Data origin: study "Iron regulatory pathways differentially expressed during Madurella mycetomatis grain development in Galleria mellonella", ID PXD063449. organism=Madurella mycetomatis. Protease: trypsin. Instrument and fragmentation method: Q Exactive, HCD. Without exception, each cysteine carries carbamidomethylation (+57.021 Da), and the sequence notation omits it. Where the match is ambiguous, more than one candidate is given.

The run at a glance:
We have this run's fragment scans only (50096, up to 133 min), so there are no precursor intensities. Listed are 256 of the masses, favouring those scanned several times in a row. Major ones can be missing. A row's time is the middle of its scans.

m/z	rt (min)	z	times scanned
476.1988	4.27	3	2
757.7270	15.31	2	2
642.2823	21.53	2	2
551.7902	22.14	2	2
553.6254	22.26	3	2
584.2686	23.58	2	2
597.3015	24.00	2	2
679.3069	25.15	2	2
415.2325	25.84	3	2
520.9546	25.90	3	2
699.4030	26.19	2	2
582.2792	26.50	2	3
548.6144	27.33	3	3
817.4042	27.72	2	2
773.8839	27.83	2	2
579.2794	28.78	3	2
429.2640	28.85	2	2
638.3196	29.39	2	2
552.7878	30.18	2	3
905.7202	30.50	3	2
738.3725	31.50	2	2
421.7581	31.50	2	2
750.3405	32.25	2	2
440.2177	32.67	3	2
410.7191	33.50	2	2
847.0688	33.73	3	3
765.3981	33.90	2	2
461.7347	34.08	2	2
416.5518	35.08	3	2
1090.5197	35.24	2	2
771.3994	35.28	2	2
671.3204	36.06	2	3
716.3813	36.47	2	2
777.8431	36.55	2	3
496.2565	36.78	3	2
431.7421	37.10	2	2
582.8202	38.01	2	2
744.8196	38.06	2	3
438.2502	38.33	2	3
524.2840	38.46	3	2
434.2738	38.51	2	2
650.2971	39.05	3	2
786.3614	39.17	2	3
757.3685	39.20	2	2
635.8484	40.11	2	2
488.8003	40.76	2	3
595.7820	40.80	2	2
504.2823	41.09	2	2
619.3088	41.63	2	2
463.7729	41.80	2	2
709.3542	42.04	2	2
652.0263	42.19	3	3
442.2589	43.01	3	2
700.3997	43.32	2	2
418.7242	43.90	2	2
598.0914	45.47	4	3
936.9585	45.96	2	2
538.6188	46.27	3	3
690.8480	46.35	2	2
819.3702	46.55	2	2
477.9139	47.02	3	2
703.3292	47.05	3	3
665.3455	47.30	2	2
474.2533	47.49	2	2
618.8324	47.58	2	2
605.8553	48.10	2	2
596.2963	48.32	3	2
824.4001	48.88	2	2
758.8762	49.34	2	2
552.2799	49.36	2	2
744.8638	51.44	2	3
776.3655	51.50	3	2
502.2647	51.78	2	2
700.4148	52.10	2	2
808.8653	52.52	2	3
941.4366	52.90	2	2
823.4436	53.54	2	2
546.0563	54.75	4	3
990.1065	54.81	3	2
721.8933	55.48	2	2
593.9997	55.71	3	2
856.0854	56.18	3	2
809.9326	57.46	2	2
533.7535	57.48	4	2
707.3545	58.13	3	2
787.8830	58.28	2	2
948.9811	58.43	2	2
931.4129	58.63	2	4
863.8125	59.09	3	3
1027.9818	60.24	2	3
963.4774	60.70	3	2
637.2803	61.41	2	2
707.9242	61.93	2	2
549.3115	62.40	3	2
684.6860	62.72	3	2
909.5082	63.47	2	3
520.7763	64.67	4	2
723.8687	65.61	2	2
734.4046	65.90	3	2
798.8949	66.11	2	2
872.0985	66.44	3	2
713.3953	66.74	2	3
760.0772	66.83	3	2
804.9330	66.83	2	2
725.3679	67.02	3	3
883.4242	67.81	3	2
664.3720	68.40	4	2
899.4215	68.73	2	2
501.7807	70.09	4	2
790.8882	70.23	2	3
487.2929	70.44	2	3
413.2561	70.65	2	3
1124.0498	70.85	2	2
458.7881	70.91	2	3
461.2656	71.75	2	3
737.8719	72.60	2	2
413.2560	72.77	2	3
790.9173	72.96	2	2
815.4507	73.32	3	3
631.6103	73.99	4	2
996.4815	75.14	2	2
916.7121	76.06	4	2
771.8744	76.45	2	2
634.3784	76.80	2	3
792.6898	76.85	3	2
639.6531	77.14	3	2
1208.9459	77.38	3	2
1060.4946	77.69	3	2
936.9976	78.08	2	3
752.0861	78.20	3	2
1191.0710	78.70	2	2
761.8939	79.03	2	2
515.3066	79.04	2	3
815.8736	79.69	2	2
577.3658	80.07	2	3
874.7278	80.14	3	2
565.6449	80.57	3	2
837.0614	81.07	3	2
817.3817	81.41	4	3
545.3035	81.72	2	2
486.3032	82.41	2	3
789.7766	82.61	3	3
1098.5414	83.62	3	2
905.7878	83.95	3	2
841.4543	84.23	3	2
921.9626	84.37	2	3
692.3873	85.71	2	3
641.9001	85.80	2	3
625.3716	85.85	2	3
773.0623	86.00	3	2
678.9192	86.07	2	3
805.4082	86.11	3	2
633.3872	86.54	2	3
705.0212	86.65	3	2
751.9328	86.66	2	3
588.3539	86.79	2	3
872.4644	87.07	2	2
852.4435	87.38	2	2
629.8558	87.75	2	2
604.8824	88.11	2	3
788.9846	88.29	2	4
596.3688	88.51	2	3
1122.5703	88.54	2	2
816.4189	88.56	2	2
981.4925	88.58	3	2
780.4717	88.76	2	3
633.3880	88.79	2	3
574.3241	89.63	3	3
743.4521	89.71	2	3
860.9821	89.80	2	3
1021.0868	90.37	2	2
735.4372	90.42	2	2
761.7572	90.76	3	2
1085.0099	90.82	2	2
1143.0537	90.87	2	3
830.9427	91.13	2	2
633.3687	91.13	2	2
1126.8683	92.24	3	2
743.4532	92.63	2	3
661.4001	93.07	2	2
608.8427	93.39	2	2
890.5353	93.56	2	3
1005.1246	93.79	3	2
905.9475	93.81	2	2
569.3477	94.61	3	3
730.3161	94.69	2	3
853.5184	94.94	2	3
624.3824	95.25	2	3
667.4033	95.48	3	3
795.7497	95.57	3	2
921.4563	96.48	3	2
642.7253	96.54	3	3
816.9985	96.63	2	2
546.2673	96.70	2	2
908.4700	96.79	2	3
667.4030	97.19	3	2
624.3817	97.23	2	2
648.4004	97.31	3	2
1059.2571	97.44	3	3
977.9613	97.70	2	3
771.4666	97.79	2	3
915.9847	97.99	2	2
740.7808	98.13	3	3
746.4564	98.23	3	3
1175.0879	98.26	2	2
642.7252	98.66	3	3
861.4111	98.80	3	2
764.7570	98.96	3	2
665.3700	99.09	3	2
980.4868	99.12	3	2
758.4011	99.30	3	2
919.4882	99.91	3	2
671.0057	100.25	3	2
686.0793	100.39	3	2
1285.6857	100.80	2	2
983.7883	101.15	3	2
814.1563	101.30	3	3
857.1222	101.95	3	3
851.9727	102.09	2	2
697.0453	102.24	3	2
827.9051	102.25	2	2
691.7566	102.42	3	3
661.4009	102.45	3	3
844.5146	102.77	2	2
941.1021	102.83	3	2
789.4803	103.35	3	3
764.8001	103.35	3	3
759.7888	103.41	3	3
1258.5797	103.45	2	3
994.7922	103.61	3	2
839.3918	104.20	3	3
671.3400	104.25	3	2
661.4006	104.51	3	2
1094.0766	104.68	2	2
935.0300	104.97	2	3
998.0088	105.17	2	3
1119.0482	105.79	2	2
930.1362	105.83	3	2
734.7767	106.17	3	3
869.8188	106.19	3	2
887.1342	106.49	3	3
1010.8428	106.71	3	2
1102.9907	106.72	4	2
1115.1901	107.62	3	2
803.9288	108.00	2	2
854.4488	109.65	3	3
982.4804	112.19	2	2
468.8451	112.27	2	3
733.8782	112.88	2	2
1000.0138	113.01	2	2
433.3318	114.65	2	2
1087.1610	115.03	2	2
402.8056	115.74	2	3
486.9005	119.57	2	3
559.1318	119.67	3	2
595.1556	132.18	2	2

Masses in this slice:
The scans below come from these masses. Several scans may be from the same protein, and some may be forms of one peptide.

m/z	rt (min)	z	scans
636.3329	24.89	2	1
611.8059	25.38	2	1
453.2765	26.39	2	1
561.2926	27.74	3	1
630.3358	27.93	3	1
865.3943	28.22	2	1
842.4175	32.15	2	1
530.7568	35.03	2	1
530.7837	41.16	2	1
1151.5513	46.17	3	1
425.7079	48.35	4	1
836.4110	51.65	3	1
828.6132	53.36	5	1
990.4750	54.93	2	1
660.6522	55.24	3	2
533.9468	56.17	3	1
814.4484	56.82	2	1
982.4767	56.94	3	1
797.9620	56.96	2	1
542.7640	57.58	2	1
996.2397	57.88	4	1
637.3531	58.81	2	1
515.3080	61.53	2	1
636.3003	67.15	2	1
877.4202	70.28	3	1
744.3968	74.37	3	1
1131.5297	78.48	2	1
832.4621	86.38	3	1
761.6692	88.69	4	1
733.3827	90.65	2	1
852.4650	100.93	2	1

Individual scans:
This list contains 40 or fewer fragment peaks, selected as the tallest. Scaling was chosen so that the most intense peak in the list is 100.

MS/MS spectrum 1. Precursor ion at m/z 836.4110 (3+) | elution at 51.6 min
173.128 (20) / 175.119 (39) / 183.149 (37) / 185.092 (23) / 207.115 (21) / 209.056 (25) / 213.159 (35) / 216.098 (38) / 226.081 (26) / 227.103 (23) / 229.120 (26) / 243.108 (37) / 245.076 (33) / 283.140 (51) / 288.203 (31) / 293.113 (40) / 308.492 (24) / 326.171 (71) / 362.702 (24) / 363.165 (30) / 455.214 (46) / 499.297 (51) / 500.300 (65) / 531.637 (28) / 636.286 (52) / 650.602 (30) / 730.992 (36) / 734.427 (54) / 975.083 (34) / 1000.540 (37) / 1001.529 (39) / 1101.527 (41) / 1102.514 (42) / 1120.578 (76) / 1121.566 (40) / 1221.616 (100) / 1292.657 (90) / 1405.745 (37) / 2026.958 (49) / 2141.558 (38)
Fragment assignments:
175.119 y1 +R
288.203 y2 +L
734.427 y6
1120.578 y10
1221.616 y11 +T
1292.657 y12 +A
1405.745 y13 +L
243.108 b2 +NQ
226.081 b2-NH3
1101.527 b21-H2O^2
283.140 QPG internal
363.165 QSF internal
Interpretation: NQPGQSFQSQLATGAEEGKNFLR (prob. 0.90)
Source protein: Trehalose-phosphatase (MMYC01_201933, A0A175WCT4)

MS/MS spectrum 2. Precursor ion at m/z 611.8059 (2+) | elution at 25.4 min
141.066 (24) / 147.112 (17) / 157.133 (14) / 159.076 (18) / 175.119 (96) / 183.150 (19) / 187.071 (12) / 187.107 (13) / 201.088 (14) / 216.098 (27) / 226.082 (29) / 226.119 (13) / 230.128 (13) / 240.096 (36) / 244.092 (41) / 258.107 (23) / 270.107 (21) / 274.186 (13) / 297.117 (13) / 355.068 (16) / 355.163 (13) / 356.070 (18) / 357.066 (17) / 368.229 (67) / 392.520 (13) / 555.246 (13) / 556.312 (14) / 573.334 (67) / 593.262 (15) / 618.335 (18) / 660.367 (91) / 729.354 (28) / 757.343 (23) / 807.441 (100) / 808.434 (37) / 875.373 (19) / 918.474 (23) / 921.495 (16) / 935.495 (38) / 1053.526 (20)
Fragment assignments:
175.119 y1 +R
274.186 y2 +V
573.334 y5 +PTT
660.367 y6 +S
807.441 y7 +F
935.495 y8 +Q
159.076 b2 +GT
556.312 y5-NH3
918.474 y8-NH3
141.066 b2-H2O
270.107 b3-H2O
240.096 EQ-H2O internal
258.107 EQ internal
Interpretation: GTEQFSPTTVR (prob. 0.99)
Source protein: FHA domain-containing protein (MMYC01_202248, A0A175WAQ7)

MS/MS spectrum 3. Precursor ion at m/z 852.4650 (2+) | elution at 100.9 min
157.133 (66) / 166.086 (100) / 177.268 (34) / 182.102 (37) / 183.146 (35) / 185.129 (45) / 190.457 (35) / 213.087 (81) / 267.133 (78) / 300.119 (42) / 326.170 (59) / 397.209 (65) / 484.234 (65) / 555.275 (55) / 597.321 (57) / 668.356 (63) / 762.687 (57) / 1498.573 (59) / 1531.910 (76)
Fragment assignments:
166.086 y1 +F
267.133 y2 +T
185.129 b2 +AI
484.234 b5 +SPD
597.321 b6 +L
668.356 b7 +A
157.133 a2
213.087 PD internal
300.119 SPD internal
326.170 PDL internal
397.209 PDLA internal
Interpretation: AISPDLALTGNIISATF (prob. 0.90)
Source protein: Trehalose-phosphatase (MMYC01_201933, A0A175WCT4)

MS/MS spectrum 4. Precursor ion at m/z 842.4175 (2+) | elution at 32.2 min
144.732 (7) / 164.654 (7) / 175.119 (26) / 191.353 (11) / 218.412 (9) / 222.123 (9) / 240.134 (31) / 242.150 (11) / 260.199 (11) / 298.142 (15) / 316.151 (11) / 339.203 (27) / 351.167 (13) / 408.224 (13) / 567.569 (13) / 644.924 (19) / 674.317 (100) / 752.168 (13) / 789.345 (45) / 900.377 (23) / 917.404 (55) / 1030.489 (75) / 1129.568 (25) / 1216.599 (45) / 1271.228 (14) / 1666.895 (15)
Fragment assignments:
175.119 y1 +R
674.317 y7
789.345 y8 +D
917.404 y9 +Q
1030.489 y10 +L
1129.568 y11 +V
1216.599 y12 +S
240.134 b2 +[Gln->pyro-Glu]-QK
339.203 b3 +V
900.377 y9-NH3
222.123 b2-H2O
242.150 LQ internal
316.151 VES internal
Interpretation: [Gln->pyro-Glu]-QKVESVLQDGGNEAAR (prob. 0.99)
Source protein: Maintenance of telomere capping protein 1 (MMYC01_205457, A0A175VZN9)

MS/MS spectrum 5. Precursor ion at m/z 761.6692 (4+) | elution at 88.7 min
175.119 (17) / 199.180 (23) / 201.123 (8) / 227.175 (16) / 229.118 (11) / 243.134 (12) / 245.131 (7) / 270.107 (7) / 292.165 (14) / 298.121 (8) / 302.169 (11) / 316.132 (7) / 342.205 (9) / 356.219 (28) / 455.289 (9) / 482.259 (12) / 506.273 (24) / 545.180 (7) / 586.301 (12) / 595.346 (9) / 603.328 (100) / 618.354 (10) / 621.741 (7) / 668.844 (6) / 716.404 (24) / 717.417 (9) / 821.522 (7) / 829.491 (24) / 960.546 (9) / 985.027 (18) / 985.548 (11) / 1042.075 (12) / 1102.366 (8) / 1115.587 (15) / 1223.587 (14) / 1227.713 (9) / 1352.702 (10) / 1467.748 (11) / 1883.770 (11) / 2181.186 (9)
Fragment assignments:
175.119 y1 +R
506.273 y4 +SML
603.328 y5 +P
302.169 y5^2
716.404 y6 +L
829.491 y7 +L
960.546 y8 +M
227.175 b2 +IL
356.219 b3 +E
455.289 b4 +V
618.354 b5 +Y
1227.713 b11
985.027 b17^2
245.131 y4-NH3^2
586.301 y5-NH3
2181.186 y19-H2O
199.180 a2
201.123 EV-CO internal
229.118 EV internal
243.134 LE internal
270.107 PGD internal
292.165 YK internal
298.121 PSM-H2O internal
316.132 PSM internal
342.205 LEV internal
482.259 PGDLV internal
595.346 PGDLVI internal
Interpretation: ILEVYKPGDLVIVHDYNLMLLPSMLR with an M+2 precursor (prob. 0.90)
Source protein: Trehalose-phosphatase (MMYC01_201933, A0A175WCT4)

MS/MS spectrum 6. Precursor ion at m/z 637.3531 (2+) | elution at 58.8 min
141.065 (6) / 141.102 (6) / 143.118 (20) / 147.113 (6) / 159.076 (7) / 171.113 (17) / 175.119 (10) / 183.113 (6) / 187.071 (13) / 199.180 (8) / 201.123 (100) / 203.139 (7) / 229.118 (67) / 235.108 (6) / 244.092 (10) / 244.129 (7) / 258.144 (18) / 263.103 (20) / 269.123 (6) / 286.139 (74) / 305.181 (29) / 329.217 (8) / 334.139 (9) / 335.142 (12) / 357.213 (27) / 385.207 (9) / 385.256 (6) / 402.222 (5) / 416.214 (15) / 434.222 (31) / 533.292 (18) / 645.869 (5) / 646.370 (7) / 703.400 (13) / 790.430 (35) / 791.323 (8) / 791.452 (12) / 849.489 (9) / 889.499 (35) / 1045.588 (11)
Fragment assignments:
147.113 y1 +K
305.181 y3 +GT
434.222 y4 +E
533.292 y5 +V
646.370 y6 +L
703.400 y7 +G
790.430 y8 +S
889.499 y9 +V
1045.588 y11 +GV
229.118 b2 +DL
286.139 b3 +G
385.207 b4 +V
416.214 y4-H2O
201.123 a2
258.144 a3
357.213 a4
141.065 GT-H2O internal
143.118 LG-CO internal
159.076 GT internal
171.113 LG internal
187.071 EG internal
244.129 VSG internal
Interpretation: DLGVVSGLVEGTK (prob. 0.99)
Source protein: Maintenance of telomere capping protein 1 (MMYC01_205457, A0A175VZN9)

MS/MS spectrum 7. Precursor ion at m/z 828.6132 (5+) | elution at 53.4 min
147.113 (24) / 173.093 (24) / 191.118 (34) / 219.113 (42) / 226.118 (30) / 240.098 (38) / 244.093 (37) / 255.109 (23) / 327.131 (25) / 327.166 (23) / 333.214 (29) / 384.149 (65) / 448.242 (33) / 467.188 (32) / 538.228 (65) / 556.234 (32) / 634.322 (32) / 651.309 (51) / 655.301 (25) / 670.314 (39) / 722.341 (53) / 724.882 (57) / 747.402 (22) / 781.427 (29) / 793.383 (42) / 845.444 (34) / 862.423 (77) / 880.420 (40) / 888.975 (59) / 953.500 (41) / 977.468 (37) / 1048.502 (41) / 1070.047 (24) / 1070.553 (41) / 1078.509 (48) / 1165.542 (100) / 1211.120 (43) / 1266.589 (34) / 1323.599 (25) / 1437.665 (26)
Fragment assignments:
724.882 y13^2
781.427 y14^2 +L
845.444 y15^2 +Q
888.975 y16^2 +S
1070.047 y19^2 +SFQ
1211.120 y22^2 +PGQ
467.188 b4
538.228 b5 +A
651.309 b6 +I
722.341 b7 +A
793.383 b8 +A
880.420 b9 +S
977.468 b10 +P
1048.502 b11 +A
327.166 PQT internal
670.314 PQTTNQ internal
1070.553 y19^2 iso1
Interpretation: DVDHAIAASPAPQTTNQPGQSFQSQLATGAEEGKNFLRR with an M+1 precursor (prob. 0.85)
Source protein: Trehalose-phosphatase (MMYC01_201933, A0A175WCT4)

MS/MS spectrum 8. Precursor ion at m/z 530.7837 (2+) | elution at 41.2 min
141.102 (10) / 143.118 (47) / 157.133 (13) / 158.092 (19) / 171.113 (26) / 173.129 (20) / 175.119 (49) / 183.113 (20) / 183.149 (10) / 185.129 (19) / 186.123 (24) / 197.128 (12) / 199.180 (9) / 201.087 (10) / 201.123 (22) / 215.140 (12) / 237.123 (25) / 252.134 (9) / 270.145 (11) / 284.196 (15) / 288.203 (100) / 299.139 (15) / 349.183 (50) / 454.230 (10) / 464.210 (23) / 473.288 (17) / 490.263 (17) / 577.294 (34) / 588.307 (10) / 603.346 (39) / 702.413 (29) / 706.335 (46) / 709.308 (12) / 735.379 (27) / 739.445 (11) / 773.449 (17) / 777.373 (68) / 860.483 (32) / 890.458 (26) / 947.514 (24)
Fragment assignments:
175.119 y1 +R
349.183 y3 +SS
464.210 y4 +D
577.294 y5 +I
706.335 y6 +E
777.373 y7 +A
890.458 y8 +L
171.113 b2 +GI
284.196 b3 +L
158.092 y1-NH3
143.118 a2
157.133 LA-CO internal
185.129 LA internal
201.087 AE internal
Interpretation: GILAEIDSSR (prob. 0.99)
Source protein: UMP-CMP kinase 1 (MMYC01_205870, A0A175W408)
Apparently also in the isolation window: LSSAVLSDLR, charge 2, m/z 530.80; its peaks: b2 201.123, y2 288.203, y4 490.263, y5 603.346, y6 702.413, y7 773.449, y8 860.483, y9 947.514

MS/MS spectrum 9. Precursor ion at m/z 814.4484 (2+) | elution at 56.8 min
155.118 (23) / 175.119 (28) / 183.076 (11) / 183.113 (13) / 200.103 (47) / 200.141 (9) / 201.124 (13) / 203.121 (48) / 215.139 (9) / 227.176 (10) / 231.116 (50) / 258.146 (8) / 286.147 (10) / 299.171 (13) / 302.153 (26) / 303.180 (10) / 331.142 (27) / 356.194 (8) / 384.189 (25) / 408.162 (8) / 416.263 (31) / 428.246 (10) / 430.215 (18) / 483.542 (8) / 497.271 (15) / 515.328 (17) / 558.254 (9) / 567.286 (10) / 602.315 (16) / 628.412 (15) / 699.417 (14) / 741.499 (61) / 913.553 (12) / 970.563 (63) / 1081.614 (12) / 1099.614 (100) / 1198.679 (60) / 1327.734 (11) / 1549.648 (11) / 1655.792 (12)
Fragment assignments:
175.119 y1 +R
303.180 y2 +Q
416.263 y3 +I
515.328 y4 +V
628.412 y5 +L
741.499 y6 +L
913.553 y8 +GD
970.563 y9 +G
1099.614 y10 +E
1198.679 y11 +V
231.116 b2 +VM
302.153 b3 +A
430.215 b4 +Q
286.147 y2-NH3
1081.614 y10-H2O
203.121 a2
200.103 AQ internal
227.176 LL internal
299.171 AQV internal
331.142 MAQ internal
Interpretation: VMAQVEGGDLLVIQR (prob. 0.99)
Source protein: Maintenance of telomere capping protein 1 (MMYC01_205457, A0A175VZN9)

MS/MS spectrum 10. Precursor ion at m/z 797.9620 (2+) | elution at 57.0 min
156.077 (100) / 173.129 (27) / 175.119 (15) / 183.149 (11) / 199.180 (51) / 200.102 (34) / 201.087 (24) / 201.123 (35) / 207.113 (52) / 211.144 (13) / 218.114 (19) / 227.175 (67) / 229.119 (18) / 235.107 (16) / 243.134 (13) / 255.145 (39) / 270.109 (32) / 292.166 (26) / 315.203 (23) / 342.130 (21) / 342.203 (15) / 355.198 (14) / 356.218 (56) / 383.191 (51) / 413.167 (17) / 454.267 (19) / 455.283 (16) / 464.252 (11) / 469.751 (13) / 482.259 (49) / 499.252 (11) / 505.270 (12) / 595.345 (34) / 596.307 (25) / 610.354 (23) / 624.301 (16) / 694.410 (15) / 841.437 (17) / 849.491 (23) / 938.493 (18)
Fragment assignments:
156.077 y1 +H
255.145 y2 +V
849.491 y8
227.175 b2 +IL
356.218 b3 +E
455.283 b4 +V
199.180 a2
270.109 PGD internal
342.203 LEV internal
383.191 PGDL internal
482.259 PGDLV internal
595.345 PGDLVI internal
Interpretation: ILEVYKPGDLVIVH (prob. 0.65)
Source protein: Trehalose-phosphatase (MMYC01_201933, A0A175WCT4), if the peptide is right

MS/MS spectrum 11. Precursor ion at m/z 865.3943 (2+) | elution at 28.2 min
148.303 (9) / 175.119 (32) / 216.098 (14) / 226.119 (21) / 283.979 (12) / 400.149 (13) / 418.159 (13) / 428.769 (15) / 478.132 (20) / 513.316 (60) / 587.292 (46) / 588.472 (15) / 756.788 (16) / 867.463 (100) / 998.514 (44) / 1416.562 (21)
Fragment assignments:
175.119 y1 +R
513.316 y4 +PQL
867.463 y8
998.514 y9 +M
418.159 b5
400.149 b5-H2O
216.098 GSA internal
226.119 PQ internal
Interpretation: SGEGSAQDMPAGEPQLR (prob. 0.90)
Source protein: FHA domain-containing protein (MMYC01_202248, A0A175WAQ7)

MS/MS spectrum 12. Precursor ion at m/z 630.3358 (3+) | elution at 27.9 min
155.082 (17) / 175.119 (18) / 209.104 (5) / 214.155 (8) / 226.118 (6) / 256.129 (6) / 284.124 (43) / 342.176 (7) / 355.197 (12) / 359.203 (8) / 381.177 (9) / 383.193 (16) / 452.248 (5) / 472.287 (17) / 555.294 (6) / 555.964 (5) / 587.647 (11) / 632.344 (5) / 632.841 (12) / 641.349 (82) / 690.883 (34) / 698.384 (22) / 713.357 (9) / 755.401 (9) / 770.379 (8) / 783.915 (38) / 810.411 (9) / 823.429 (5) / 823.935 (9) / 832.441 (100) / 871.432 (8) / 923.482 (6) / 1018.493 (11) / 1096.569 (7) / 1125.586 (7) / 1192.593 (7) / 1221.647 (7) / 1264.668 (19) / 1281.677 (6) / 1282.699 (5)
Fragment assignments:
175.119 y1 +R
359.203 y3 +PS
472.287 y4 +I
698.384 y6 +PE
641.349 y12^2
690.883 y13^2 +V
755.401 y14^2 +E
783.915 y15^2 +G
832.441 y16^2 +P
555.294 y16^3
587.647 y17^3 +P
226.118 b3 +AGP
342.176 y3-NH3
1096.569 y10-NH3
1264.668 y12-NH3
632.344 y12-H2O^2
632.841 y12-NH3^2
823.429 y16-H2O^2
823.935 y16-NH3^2
155.082 GP internal
284.124 PGE internal
381.177 PPGE internal
383.193 PGEV internal
Interpretation: AGPPGEVPAATSRPEIPSR (prob. 0.99)
Source protein: Trehalose-phosphatase (MMYC01_201933, A0A175WCT4)

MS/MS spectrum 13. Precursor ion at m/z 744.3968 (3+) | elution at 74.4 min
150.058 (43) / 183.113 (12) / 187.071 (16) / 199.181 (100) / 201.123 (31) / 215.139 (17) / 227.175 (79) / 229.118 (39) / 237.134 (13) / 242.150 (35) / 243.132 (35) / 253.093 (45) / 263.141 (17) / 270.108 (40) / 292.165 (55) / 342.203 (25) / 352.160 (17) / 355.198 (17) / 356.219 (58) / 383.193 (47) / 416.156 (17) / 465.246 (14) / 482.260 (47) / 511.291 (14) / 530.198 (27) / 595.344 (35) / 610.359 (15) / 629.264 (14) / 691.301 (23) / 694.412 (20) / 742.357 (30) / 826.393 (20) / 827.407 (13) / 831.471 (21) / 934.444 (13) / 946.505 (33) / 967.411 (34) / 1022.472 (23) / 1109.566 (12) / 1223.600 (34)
Fragment assignments:
150.058 y1 +M
263.141 y2 +L
227.175 b2 +IL
356.219 b3 +E
199.181 a2
270.108 PGD internal
342.203 LEV internal
352.160 VHD internal
383.193 PGDL internal
416.156 HDY internal
465.246 IVHD internal
482.260 PGDLV internal
530.198 HDYN internal
595.344 PGDLVI internal
Interpretation: ILEVYKPGDLVIVHDYNLM (prob. 0.45)
Source protein: Trehalose-phosphatase (MMYC01_201933, A0A175WCT4), if the peptide is right

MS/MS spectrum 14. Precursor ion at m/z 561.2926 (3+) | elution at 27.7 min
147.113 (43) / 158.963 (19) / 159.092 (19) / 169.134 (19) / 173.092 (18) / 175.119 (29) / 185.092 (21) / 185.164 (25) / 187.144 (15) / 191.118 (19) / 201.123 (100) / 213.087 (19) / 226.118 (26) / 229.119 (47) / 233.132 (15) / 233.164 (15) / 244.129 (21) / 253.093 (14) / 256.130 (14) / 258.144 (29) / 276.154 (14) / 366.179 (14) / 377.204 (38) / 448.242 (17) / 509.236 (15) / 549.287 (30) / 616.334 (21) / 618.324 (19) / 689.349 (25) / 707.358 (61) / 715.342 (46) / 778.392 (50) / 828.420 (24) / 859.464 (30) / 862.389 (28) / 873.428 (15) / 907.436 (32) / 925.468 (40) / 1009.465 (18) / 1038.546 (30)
Fragment assignments:
147.113 y1 +K
276.154 y2 +E
377.204 y3 +T
448.242 y4 +A
549.287 y5 +T
707.358 y7 +GT
778.392 y8 +A
925.468 y9 +F
1038.546 y10 +L
229.119 b2 +VE
258.144 y2-H2O
689.349 y7-H2O
201.123 a2
173.092 TA internal
244.129 DK internal
Interpretation: VEADKTLFAGTTATEK (prob. 0.99)
Source protein: Maintenance of telomere capping protein 1 (MMYC01_205457, A0A175VZN9)

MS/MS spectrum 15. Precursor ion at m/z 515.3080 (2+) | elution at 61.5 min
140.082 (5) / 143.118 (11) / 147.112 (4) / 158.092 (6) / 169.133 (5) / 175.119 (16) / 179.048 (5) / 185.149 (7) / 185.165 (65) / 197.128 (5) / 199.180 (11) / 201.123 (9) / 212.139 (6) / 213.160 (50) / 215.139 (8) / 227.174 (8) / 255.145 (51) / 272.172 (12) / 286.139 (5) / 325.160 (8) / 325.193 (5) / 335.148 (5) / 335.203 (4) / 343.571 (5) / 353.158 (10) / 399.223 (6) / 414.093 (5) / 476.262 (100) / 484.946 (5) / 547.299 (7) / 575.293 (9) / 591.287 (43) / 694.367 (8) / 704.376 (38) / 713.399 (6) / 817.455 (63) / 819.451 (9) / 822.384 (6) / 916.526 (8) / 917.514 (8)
Fragment assignments:
175.119 y1 +R
272.172 y2 +P
476.262 y4 +GF
591.287 y5 +D
704.376 y6 +L
817.455 y7 +L
916.526 y8 +V
213.160 b2 +IV
158.092 y1-NH3
255.145 y2-NH3
185.165 a2
199.180 LL-CO internal
227.174 LL internal
286.139 LDG internal
399.223 LLDG internal
Interpretation: IVLLDGFPR (prob. 0.99)
Source protein: UMP-CMP kinase 1 (MMYC01_205870, A0A175W408)

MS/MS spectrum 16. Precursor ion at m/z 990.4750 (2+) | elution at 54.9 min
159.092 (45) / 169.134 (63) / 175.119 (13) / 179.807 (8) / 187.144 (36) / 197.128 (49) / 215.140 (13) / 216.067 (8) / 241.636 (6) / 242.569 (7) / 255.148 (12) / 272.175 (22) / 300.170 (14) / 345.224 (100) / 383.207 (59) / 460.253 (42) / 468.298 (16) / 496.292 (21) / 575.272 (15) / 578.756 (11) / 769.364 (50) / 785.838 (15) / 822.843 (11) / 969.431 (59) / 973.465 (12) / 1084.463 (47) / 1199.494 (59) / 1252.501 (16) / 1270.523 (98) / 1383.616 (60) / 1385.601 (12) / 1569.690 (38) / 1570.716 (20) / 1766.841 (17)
Fragment assignments:
175.119 y1 +R
345.224 y3 +GI
460.253 y4 +D
575.272 y5 +D
769.364 y7 +GH
969.431 y9 +AE
1084.463 y10 +D
1199.494 y11 +D
1270.523 y12 +A
1383.616 y13 +L
1569.690 y14 +W
215.140 b2 +TI
1252.501 y12-H2O
197.128 b2-H2O
187.144 a2
272.175 WL-CO internal
300.170 WL internal
383.207 PVW internal
496.292 IPVW internal
159.092 imm(W)
Interpretation: TIPVWLADDAEGHDDGIR (prob. 0.99)
Source protein: Trehalose-phosphatase (MMYC01_201933, A0A175WCT4)

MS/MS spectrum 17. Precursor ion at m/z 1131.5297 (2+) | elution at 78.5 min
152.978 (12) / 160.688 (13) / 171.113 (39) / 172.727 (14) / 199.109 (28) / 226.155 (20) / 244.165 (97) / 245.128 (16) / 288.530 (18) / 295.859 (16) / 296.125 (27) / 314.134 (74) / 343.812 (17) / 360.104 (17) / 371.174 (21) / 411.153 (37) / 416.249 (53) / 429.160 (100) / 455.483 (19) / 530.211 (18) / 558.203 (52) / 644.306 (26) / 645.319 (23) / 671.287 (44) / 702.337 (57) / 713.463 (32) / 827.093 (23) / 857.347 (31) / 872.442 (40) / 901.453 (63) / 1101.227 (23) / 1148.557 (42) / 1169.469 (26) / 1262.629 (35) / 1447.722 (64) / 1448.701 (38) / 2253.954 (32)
Fragment assignments:
244.165 y2 +PK
416.249 y4 +TA
645.319 y6 +ND
702.337 y7 +G
872.442 y9 +GI
1148.557 y11 +FE
226.155 y2-H2O
296.125 PTD-H2O internal
314.134 PTD internal
360.104 DDE internal
429.160 PTDD internal
558.203 PTDDE internal
671.287 PTDDEL internal
Interpretation: AAPTDDELGELFEGIGNDTAPK with an M+2 precursor (prob. 0.90)
Source protein: Maintenance of telomere capping protein 1 (MMYC01_205457, A0A175VZN9)

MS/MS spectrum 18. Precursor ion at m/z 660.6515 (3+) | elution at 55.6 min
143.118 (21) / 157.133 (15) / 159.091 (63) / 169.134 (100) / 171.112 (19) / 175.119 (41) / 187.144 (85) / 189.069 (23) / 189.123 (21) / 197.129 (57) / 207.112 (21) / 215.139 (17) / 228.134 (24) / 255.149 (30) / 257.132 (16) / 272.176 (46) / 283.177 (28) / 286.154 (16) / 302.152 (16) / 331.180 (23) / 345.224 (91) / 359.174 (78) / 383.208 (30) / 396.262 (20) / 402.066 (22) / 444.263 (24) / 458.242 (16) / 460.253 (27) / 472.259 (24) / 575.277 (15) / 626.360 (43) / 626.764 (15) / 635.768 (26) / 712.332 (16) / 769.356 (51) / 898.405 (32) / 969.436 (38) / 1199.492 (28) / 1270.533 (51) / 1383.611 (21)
Same neutral mass as scan 16, at another charge. Recurring here: scan 16's y3, y4, y5, y7, y9, y11, y12 and y13.
Fragment assignments:
175.119 y1 +R
345.224 y3 +GI
460.253 y4 +D
575.277 y5 +D
712.332 y6 +H
769.356 y7 +G
898.405 y8 +E
969.436 y9 +A
1199.492 y11 +DD
1270.533 y12 +A
635.768 y12^2
1383.611 y13 +L
215.139 b2 +TI
626.764 y12-H2O^2
197.129 b2-H2O
187.144 a2
143.118 GI-CO internal
171.112 GI internal
286.154 VW internal
383.208 PVW internal
159.091 imm(W)
Interpretation: TIPVWLADDAEGHDDGIR (prob. 0.99)
Source protein: Trehalose-phosphatase (MMYC01_201933, A0A175WCT4)

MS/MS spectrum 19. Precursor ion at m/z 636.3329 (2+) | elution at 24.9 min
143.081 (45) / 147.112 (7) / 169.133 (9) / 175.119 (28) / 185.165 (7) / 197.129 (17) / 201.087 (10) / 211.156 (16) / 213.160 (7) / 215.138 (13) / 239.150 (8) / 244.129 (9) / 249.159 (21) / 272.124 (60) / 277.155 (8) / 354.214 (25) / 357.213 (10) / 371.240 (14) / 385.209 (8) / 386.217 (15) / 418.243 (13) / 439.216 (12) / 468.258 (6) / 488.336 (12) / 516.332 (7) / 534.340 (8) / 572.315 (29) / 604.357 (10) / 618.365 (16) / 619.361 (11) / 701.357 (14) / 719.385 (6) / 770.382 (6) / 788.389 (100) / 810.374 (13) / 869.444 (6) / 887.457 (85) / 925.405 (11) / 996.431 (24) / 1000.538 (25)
Fragment assignments:
175.119 y1 +R
371.240 y3 +PV
572.315 y5 +SN
701.357 y6 +E
788.389 y7 +S
887.457 y8 +V
1000.538 y9 +I
143.081 b2 +AA
272.124 b3 +E
385.209 b4 +I
354.214 y3-NH3
468.258 y4-NH3
770.382 y7-H2O
869.444 y8-H2O
244.129 a3
357.213 a4
169.133 PV-CO internal
185.165 IV-CO internal
197.129 PV internal
201.087 AE internal
213.160 IV internal
Interpretation: AAEIVSESNPVR (prob. 0.99)
Source protein: Maintenance of telomere capping protein 1 (MMYC01_205457, A0A175VZN9)
Apparently also in the isolation window: LYADYNDAATR, charge 2, m/z 636.79; its peaks: b2 277.155, y4 418.243, y7 810.374, y8 925.405, y9 996.431

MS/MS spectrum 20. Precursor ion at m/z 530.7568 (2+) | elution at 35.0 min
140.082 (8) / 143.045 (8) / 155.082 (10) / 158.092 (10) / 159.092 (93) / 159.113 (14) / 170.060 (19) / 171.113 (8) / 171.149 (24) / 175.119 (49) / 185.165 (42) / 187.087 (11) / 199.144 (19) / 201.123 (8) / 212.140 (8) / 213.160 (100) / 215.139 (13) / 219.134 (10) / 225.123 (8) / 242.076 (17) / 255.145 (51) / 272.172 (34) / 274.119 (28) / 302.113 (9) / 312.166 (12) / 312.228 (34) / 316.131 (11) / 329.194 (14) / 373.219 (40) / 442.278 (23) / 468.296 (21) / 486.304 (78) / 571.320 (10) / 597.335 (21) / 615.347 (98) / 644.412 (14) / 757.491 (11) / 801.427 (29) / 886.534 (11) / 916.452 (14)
Fragment assignments:
175.119 y1 +R
272.172 y2 +P
373.219 y3 +T
486.304 y4 +L
615.347 y5 +E
801.427 y6 +W
916.452 y7 +D
158.092 y1-NH3
255.145 y2-NH3
468.296 y4-H2O
597.335 y5-H2O
242.076 b3-H2O
215.139 LT internal
274.119 DW-CO internal
302.113 DW internal
316.131 WE internal
159.092 imm(W)
Interpretation: GSDWELTPR (prob. 0.99)
Source protein: Trehalose-phosphatase (MMYC01_201933, A0A175WCT4)

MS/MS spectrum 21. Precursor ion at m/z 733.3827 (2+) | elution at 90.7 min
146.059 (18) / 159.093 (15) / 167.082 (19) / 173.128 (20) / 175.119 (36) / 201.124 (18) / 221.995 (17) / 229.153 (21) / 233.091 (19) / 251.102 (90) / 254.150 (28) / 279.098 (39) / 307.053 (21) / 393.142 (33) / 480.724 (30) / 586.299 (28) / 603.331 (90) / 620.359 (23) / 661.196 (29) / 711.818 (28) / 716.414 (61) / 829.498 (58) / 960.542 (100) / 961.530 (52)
Fragment assignments:
175.119 y1 +R
603.331 y5
716.414 y6 +L
829.498 y7 +L
960.542 y8 +M
279.098 b2 +DY
393.142 b3 +N
586.299 y5-NH3
251.102 a2
Interpretation: DYNLMLLPSMLR (prob. 0.99)
Source protein: Trehalose-phosphatase (MMYC01_201933, A0A175WCT4)

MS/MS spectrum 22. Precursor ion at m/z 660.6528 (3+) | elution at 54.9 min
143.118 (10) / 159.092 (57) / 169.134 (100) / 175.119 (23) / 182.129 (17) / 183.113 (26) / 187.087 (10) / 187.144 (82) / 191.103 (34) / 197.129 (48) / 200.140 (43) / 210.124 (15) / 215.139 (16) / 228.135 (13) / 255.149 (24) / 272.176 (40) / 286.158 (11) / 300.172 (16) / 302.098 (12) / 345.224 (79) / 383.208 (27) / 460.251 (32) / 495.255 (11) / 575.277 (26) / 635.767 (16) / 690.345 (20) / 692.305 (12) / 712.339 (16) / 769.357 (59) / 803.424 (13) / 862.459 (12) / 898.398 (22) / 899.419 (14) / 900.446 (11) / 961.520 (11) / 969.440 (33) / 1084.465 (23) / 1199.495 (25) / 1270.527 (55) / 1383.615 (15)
The same neutral mass as scan 16, at another charge and at about the same time. The peaks in common include that scan's y4, y5, y7, y9, y10, y11, y12 and y13.
Fragment assignments:
175.119 y1 +R
345.224 y3 +GI
460.251 y4 +D
575.277 y5 +D
712.339 y6 +H
769.357 y7 +G
898.398 y8 +E
969.440 y9 +A
1084.465 y10 +D
1199.495 y11 +D
1270.527 y12 +A
635.767 y12^2
1383.615 y13 +L
692.305 y13^2
215.139 b2 +TI
197.129 b2-H2O
187.144 a2
272.176 WL-CO internal
300.172 WL internal
302.098 ADD internal
383.208 PVW internal
159.092 imm(W)
Interpretation: TIPVWLADDAEGHDDGIR (prob. 0.99)
Source protein: Trehalose-phosphatase (MMYC01_201933, A0A175WCT4)

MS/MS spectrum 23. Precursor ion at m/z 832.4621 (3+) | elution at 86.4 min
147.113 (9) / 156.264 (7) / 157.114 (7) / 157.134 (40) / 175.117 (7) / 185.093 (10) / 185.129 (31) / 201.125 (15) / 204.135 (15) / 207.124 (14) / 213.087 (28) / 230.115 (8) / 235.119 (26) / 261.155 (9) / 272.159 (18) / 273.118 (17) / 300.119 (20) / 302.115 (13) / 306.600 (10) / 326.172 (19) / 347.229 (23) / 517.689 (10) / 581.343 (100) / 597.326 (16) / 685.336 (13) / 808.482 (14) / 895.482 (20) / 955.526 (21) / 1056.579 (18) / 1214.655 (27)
Fragment assignments:
147.113 y1 +K
347.229 y3 +SL
581.343 y5 +PH
1056.579 y9
1214.655 y11 +SA
185.129 b2 +AI
272.159 b3 +S
597.326 b6 +PDL
157.134 a2
185.093 SP internal
201.125 IS internal
207.124 PH-CO internal
213.087 PD internal
235.119 PH internal
273.118 TGN internal
300.119 SPD internal
326.172 PDL internal
Interpretation: AISPDLALTGNIISATFNIPHSLK with an M+2 precursor (prob. 0.85)
Source protein: Trehalose-phosphatase (MMYC01_201933, A0A175WCT4)

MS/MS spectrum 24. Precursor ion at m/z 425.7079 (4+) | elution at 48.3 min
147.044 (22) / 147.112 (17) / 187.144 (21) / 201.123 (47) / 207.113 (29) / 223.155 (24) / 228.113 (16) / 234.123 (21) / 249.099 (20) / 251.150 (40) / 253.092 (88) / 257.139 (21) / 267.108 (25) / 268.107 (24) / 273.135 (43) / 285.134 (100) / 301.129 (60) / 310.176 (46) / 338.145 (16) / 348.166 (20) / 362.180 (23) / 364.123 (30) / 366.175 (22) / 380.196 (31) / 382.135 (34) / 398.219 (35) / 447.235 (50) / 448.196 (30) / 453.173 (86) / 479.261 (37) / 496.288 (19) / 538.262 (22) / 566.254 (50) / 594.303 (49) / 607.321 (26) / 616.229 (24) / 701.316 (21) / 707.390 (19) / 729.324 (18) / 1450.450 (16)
Fragment assignments:
147.112 y1 +K
310.176 y2 +Y
447.235 y3 +H
594.303 y4 +F
707.390 y5 +L
616.229 b5
729.324 b6 +L
207.113 a2
Interpretation: YAEHDLYTLFHYK (prob. 0.99)
Source protein: Trehalose-phosphatase (MMYC01_201933, A0A175WCT4)

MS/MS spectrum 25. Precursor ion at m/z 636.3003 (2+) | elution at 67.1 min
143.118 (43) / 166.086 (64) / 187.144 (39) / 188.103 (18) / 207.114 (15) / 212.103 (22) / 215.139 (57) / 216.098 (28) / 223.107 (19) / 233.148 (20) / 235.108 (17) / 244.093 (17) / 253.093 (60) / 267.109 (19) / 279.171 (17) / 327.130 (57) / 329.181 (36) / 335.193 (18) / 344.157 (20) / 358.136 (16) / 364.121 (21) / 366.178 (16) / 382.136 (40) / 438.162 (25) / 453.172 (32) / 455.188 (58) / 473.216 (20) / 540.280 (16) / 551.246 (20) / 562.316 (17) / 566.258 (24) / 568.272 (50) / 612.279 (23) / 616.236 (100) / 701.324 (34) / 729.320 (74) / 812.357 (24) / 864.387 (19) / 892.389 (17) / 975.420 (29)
Against scan 24, this peptide measures about 428.22 Da lighter. Recurring here: that scan's b5 and b6. Shifted by that mass: that scan's y4 to 166.086 (y1 here), y5 to 279.171 (y2 here).
Fragment assignments:
166.086 y1 +F
279.171 y2 +L
235.108 b2 +YA
616.236 b5 +EHD
729.320 b6 +L
892.389 b7 +Y
975.420 b8-H2O
207.114 a2
701.324 a6
864.387 a7
366.178 HDL internal
382.136 EHD internal
453.172 AEHD internal
Interpretation: YAEHDLYTLF (prob. 0.99)
Source protein: Trehalose-phosphatase (MMYC01_201933, A0A175WCT4)

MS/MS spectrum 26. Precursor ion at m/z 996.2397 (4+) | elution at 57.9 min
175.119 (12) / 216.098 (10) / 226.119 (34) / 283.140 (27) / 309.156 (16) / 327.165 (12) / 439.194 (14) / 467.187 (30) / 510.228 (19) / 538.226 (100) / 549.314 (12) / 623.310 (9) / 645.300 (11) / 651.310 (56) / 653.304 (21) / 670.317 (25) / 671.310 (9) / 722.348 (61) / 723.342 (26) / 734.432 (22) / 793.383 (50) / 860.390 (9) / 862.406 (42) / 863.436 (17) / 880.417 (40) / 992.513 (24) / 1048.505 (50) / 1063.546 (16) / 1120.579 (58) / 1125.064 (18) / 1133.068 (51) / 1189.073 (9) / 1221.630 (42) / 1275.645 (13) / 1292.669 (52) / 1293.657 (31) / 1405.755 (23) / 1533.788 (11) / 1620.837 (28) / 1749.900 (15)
Compared with scan 1, the neutral mass is about 1474.72 Da heavier. Recurring here: scan 1's y1, y6, y10, y11, y12 and y13.
Fragment assignments:
175.119 y1 +R
549.314 y4 +NFL
734.432 y6 +GK
992.513 y8 +EE
1063.546 y9 +A
1120.579 y10 +G
1221.630 y11 +T
1292.669 y12 +A
1405.755 y13 +L
1533.788 y14 +Q
1620.837 y15 +S
1133.068 y21^2
467.187 b4
538.226 b5 +A
651.310 b6 +I
722.348 b7 +A
793.383 b8 +A
880.417 b9 +S
1048.505 b11 +PA
1275.645 y12-NH3
862.406 b9-H2O
439.194 a4
510.228 a5
623.310 a6
216.098 TN internal
226.119 PQ internal
283.140 QPG internal
309.156 PQT-H2O internal
327.165 PQT internal
645.300 PGQSFQ internal
670.317 PQTTNQ internal
Interpretation: DVDHAIAASPAPQTTNQPGQSFQSQLATGAEEGKNFLR (prob. 0.99)
Source protein: Trehalose-phosphatase (MMYC01_201933, A0A175WCT4)

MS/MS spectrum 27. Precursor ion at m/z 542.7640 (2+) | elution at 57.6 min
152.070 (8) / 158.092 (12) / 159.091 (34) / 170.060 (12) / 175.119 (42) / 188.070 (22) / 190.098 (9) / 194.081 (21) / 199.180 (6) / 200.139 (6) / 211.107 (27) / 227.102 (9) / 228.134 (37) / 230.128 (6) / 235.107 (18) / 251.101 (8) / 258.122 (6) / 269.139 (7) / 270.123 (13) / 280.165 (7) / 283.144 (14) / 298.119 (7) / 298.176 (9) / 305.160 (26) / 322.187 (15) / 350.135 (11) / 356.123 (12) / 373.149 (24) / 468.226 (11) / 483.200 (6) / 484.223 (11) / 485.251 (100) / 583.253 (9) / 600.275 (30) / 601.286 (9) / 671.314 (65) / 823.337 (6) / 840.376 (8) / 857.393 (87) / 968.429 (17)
Fragment assignments:
175.119 y1 +R
322.187 y2 +F
671.314 y5 +ADY
857.393 y6 +W
228.134 b2 +VQ
485.251 b4 +WA
600.275 b5 +D
158.092 y1-NH3
305.160 y2-NH3
968.429 y7-NH3
484.223 y7-H2O^2
211.107 b2-NH3
468.226 b4-NH3
583.253 b5-NH3
200.139 a2
230.128 WA-CO internal
258.122 WA internal
350.135 ADY internal
373.149 WAD internal
159.091 imm(W)
Interpretation: VQWADYFR (prob. 0.99)
Source protein: Trehalose-phosphatase (MMYC01_201933, A0A175WCT4)

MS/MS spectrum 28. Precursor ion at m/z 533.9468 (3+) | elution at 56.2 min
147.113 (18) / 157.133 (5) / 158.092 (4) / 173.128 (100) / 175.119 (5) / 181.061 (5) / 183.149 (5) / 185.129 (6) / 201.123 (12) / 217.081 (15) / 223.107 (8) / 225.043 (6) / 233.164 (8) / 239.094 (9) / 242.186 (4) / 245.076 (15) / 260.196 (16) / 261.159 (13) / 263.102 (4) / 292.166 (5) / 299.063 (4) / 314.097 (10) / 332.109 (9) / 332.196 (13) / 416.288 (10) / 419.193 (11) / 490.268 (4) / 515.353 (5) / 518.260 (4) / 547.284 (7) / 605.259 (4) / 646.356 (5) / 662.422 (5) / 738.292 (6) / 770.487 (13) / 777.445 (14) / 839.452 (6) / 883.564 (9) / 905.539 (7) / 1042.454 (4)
Fragment assignments:
147.113 y1 +K
260.196 y2 +L
416.288 y4 +GV
515.353 y5 +V
662.422 y6 +F
777.445 y7 +D
905.539 y8 +K
201.123 b2 +SI
242.186 y2-H2O
173.128 a2
217.081 ES internal
245.076 DE internal
263.102 DF internal
292.166 YK internal
314.097 DES-H2O internal
332.109 DES internal
419.193 DFVG internal
Interpretation: SIDESYKDFVGVLK (prob. 0.99)
Source protein: UMP-CMP kinase 1 (MMYC01_205870, A0A175W408)

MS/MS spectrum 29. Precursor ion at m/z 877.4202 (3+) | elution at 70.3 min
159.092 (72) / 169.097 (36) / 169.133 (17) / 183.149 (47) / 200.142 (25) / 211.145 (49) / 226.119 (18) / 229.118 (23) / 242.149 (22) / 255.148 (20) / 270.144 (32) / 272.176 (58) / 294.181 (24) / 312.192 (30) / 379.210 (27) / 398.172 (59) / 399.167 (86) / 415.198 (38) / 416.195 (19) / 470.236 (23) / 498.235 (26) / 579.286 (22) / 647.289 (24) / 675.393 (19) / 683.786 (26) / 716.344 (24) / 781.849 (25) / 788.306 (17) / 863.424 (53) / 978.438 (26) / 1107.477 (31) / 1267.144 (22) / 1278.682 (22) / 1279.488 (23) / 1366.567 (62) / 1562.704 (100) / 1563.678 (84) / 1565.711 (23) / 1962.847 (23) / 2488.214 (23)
Fragment assignments:
379.210 y3 +FGR
579.286 y5 +AE
716.344 y6 +H
863.424 y7 +F
978.438 y8 +D
1107.477 y9 +E
1366.567 y12 +SGD
683.786 y12^2
1562.704 y14 +PV
781.849 y14^2
415.198 b3 +WLD
272.176 a2
169.097 AP internal
183.149 PL-CO internal
211.145 PL internal
229.118 LD internal
270.144 PAT internal
294.181 TPL-H2O internal
312.192 TPL internal
159.092 imm(W)
Interpretation: WLDAPATPLTPVSGDEDFHAEFGR with an M+2 precursor (prob. 0.90)
Source protein: Maintenance of telomere capping protein 1 (MMYC01_205457, A0A175VZN9)

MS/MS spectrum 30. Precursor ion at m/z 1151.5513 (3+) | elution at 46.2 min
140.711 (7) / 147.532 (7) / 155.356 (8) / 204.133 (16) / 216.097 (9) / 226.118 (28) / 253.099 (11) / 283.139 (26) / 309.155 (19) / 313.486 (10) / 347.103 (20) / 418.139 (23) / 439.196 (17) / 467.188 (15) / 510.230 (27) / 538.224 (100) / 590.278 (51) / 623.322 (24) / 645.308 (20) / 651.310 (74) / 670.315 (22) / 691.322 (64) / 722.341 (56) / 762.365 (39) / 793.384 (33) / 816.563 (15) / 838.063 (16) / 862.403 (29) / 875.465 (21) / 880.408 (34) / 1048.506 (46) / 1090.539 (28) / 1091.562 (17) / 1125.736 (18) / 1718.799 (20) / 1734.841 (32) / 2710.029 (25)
Fragment assignments:
204.133 y2 +GK
590.278 y6
691.322 y7 +T
762.365 y8 +A
1090.539 y11 +SQL
1734.841 y17
467.188 b4
538.224 b5 +A
651.310 b6 +I
722.341 b7 +A
793.384 b8 +A
880.408 b9 +S
1048.506 b11 +PA
862.403 b9-H2O
439.196 a4
510.230 a5
216.097 TN internal
226.118 PQ internal
283.139 QPG internal
670.315 PQTTNQ internal
Interpretation: DVDHAIAASPAPQTTNQPGQSFQSQLATGAEEGK with an M+1 precursor (prob. 0.80) / DVDHAIAASPAPQTTN[Deamidated]QPGQSFQSQLATGAEEGK (prob. 0.05)
The 1 Da shift has two readings: isotope or deamidation.
Source protein: Trehalose-phosphatase (MMYC01_201933, A0A175WCT4)

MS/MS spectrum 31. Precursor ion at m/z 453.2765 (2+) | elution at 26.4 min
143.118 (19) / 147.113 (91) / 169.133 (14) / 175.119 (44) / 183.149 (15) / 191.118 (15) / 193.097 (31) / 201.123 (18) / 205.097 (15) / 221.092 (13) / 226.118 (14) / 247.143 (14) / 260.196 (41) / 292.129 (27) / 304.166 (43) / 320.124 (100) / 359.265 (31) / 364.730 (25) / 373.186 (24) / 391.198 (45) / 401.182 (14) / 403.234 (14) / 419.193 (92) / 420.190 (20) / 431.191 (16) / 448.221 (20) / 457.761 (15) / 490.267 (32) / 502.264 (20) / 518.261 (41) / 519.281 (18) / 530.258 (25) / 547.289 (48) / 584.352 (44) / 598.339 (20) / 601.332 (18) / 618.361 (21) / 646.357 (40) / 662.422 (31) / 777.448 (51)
Against scan 28, the neutral mass is about 694.28 Da lighter. Recurring here: scan 28's y1, y2, y6 and y7.
Fragment assignments:
147.113 y1 +K
260.196 y2 +L
359.265 y3 +V
662.422 y6 +FVG
777.448 y7 +D
391.198 b3 +KDF
490.267 b4 +V
547.289 b5 +G
646.357 b6 +V
226.118 b2-H2O
373.186 b3-H2O
530.258 b5-NH3
618.361 a6
304.166 FVG internal
403.234 FVGV internal
419.193 DFVG internal
Interpretation: KDFVGVLK (prob. 0.99)
Source protein: UMP-CMP kinase 1 (MMYC01_205870, A0A175W408)

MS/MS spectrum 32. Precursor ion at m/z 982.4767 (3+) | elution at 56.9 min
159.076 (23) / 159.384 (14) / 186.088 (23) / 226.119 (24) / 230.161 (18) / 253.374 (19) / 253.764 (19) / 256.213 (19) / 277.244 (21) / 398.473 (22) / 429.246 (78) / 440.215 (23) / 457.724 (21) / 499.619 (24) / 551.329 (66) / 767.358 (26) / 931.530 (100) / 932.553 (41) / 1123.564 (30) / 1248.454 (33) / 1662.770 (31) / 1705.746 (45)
Fragment assignments:
551.329 y5
931.530 y9
159.076 b2 +SA
440.215 b5-H2O
Interpretation: SAELGVPIPQTSDDTLDCDPPSVPHVAK (prob. 0.60)
Source protein: FHA domain-containing protein (MMYC01_202248, A0A175WAQ7), if the peptide is right

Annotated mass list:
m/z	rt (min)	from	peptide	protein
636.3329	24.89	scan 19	AAEIVSESNPVR	Maintenance of telomere capping protein 1 (A0A175VZN9)
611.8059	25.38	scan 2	GTEQFSPTTVR	FHA domain-containing protein (A0A175WAQ7)
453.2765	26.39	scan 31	KDFVGVLK	UMP-CMP kinase 1 (A0A175W408)
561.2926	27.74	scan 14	VEADKTLFAGTTATEK	Maintenance of telomere capping protein 1 (A0A175VZN9)
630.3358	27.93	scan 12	AGPPGEVPAATSRPEIPSR	Trehalose-phosphatase (A0A175WCT4)
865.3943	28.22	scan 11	SGEGSAQDMPAGEPQLR	FHA domain-containing protein (A0A175WAQ7)
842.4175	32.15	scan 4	[Gln->pyro-Glu]-QKVESVLQDGGNEAAR	Maintenance of telomere capping protein 1 (A0A175VZN9)
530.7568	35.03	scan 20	GSDWELTPR	Trehalose-phosphatase (A0A175WCT4)
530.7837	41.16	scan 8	GILAEIDSSR	UMP-CMP kinase 1 (A0A175W408)
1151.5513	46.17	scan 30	DVDHAIAASPAPQTTNQPGQSFQSQLATGAEEGK with an M+1 precursor (uncertain)	Trehalose-phosphatase (A0A175WCT4)
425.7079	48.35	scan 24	YAEHDLYTLFHYK	Trehalose-phosphatase (A0A175WCT4)
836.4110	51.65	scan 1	NQPGQSFQSQLATGAEEGKNFLR	Trehalose-phosphatase (A0A175WCT4)
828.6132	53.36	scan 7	DVDHAIAASPAPQTTNQPGQSFQSQLATGAEEGKNFLRR with an M+1 precursor	Trehalose-phosphatase (A0A175WCT4)
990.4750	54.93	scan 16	TIPVWLADDAEGHDDGIR	Trehalose-phosphatase (A0A175WCT4)
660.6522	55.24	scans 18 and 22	TIPVWLADDAEGHDDGIR	Trehalose-phosphatase (A0A175WCT4)
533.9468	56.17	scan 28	SIDESYKDFVGVLK	UMP-CMP kinase 1 (A0A175W408)
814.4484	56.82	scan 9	VMAQVEGGDLLVIQR	Maintenance of telomere capping protein 1 (A0A175VZN9)
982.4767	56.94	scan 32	SAELGVPIPQTSDDTLDCDPPSVPHVAK (uncertain)	FHA domain-containing protein (A0A175WAQ7), if the peptide is right
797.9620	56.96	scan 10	ILEVYKPGDLVIVH (uncertain)	Trehalose-phosphatase (A0A175WCT4), if the peptide is right
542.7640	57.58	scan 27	VQWADYFR	Trehalose-phosphatase (A0A175WCT4)
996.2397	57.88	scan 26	DVDHAIAASPAPQTTNQPGQSFQSQLATGAEEGKNFLR	Trehalose-phosphatase (A0A175WCT4)
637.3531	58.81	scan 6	DLGVVSGLVEGTK	Maintenance of telomere capping protein 1 (A0A175VZN9)
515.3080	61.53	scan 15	IVLLDGFPR	UMP-CMP kinase 1 (A0A175W408)
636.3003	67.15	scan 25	YAEHDLYTLF	Trehalose-phosphatase (A0A175WCT4)
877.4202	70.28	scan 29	WLDAPATPLTPVSGDEDFHAEFGR with an M+2 precursor	Maintenance of telomere capping protein 1 (A0A175VZN9)
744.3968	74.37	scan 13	ILEVYKPGDLVIVHDYNLM (only a guess)	Trehalose-phosphatase (A0A175WCT4), if the peptide is right
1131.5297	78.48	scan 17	AAPTDDELGELFEGIGNDTAPK with an M+2 precursor	Maintenance of telomere capping protein 1 (A0A175VZN9)
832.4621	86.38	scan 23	AISPDLALTGNIISATFNIPHSLK with an M+2 precursor	Trehalose-phosphatase (A0A175WCT4)
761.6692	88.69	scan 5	ILEVYKPGDLVIVHDYNLMLLPSMLR with an M+2 precursor	Trehalose-phosphatase (A0A175WCT4)
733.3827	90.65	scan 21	DYNLMLLPSMLR	Trehalose-phosphatase (A0A175WCT4)
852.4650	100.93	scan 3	AISPDLALTGNIISATF	Trehalose-phosphatase (A0A175WCT4)

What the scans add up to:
- Scans 1, 3, 5, 7, 12, 16, 18, 20, 21, 22, 23, 24, 25, 26, 27 and 30: 14 peptides of Trehalose-phosphatase (MMYC01_201933, A0A175WCT4). These scans cover residues 5-23, 67-105, 126-149, 153-161, 261-278, 288-300, 312-319 and 328-353 of its 1001 residues. Scans 10 and 13 may belong here too.
- Scans 2 and 11: 2 peptides of FHA domain-containing protein (MMYC01_202248, A0A175WAQ7). These scans cover residues 126-136 and 487-503 of its 805 residues. Scan 32 may belong here too.
- Scans 4, 6, 9, 14, 17, 19 and 29: 7 peptides of Maintenance of telomere capping protein 1 (MMYC01_205457, A0A175VZN9). These scans cover residues 8-29, 239-253, 295-307, 334-345, 358-373, 421-444 and 500-515 of its 519 residues.
- Scans 8, 15, 28 and 31: 4 peptides of UMP-CMP kinase 1 (MMYC01_205870, A0A175W408). These scans cover residues 117-125 and 198-221 of its 226 residues.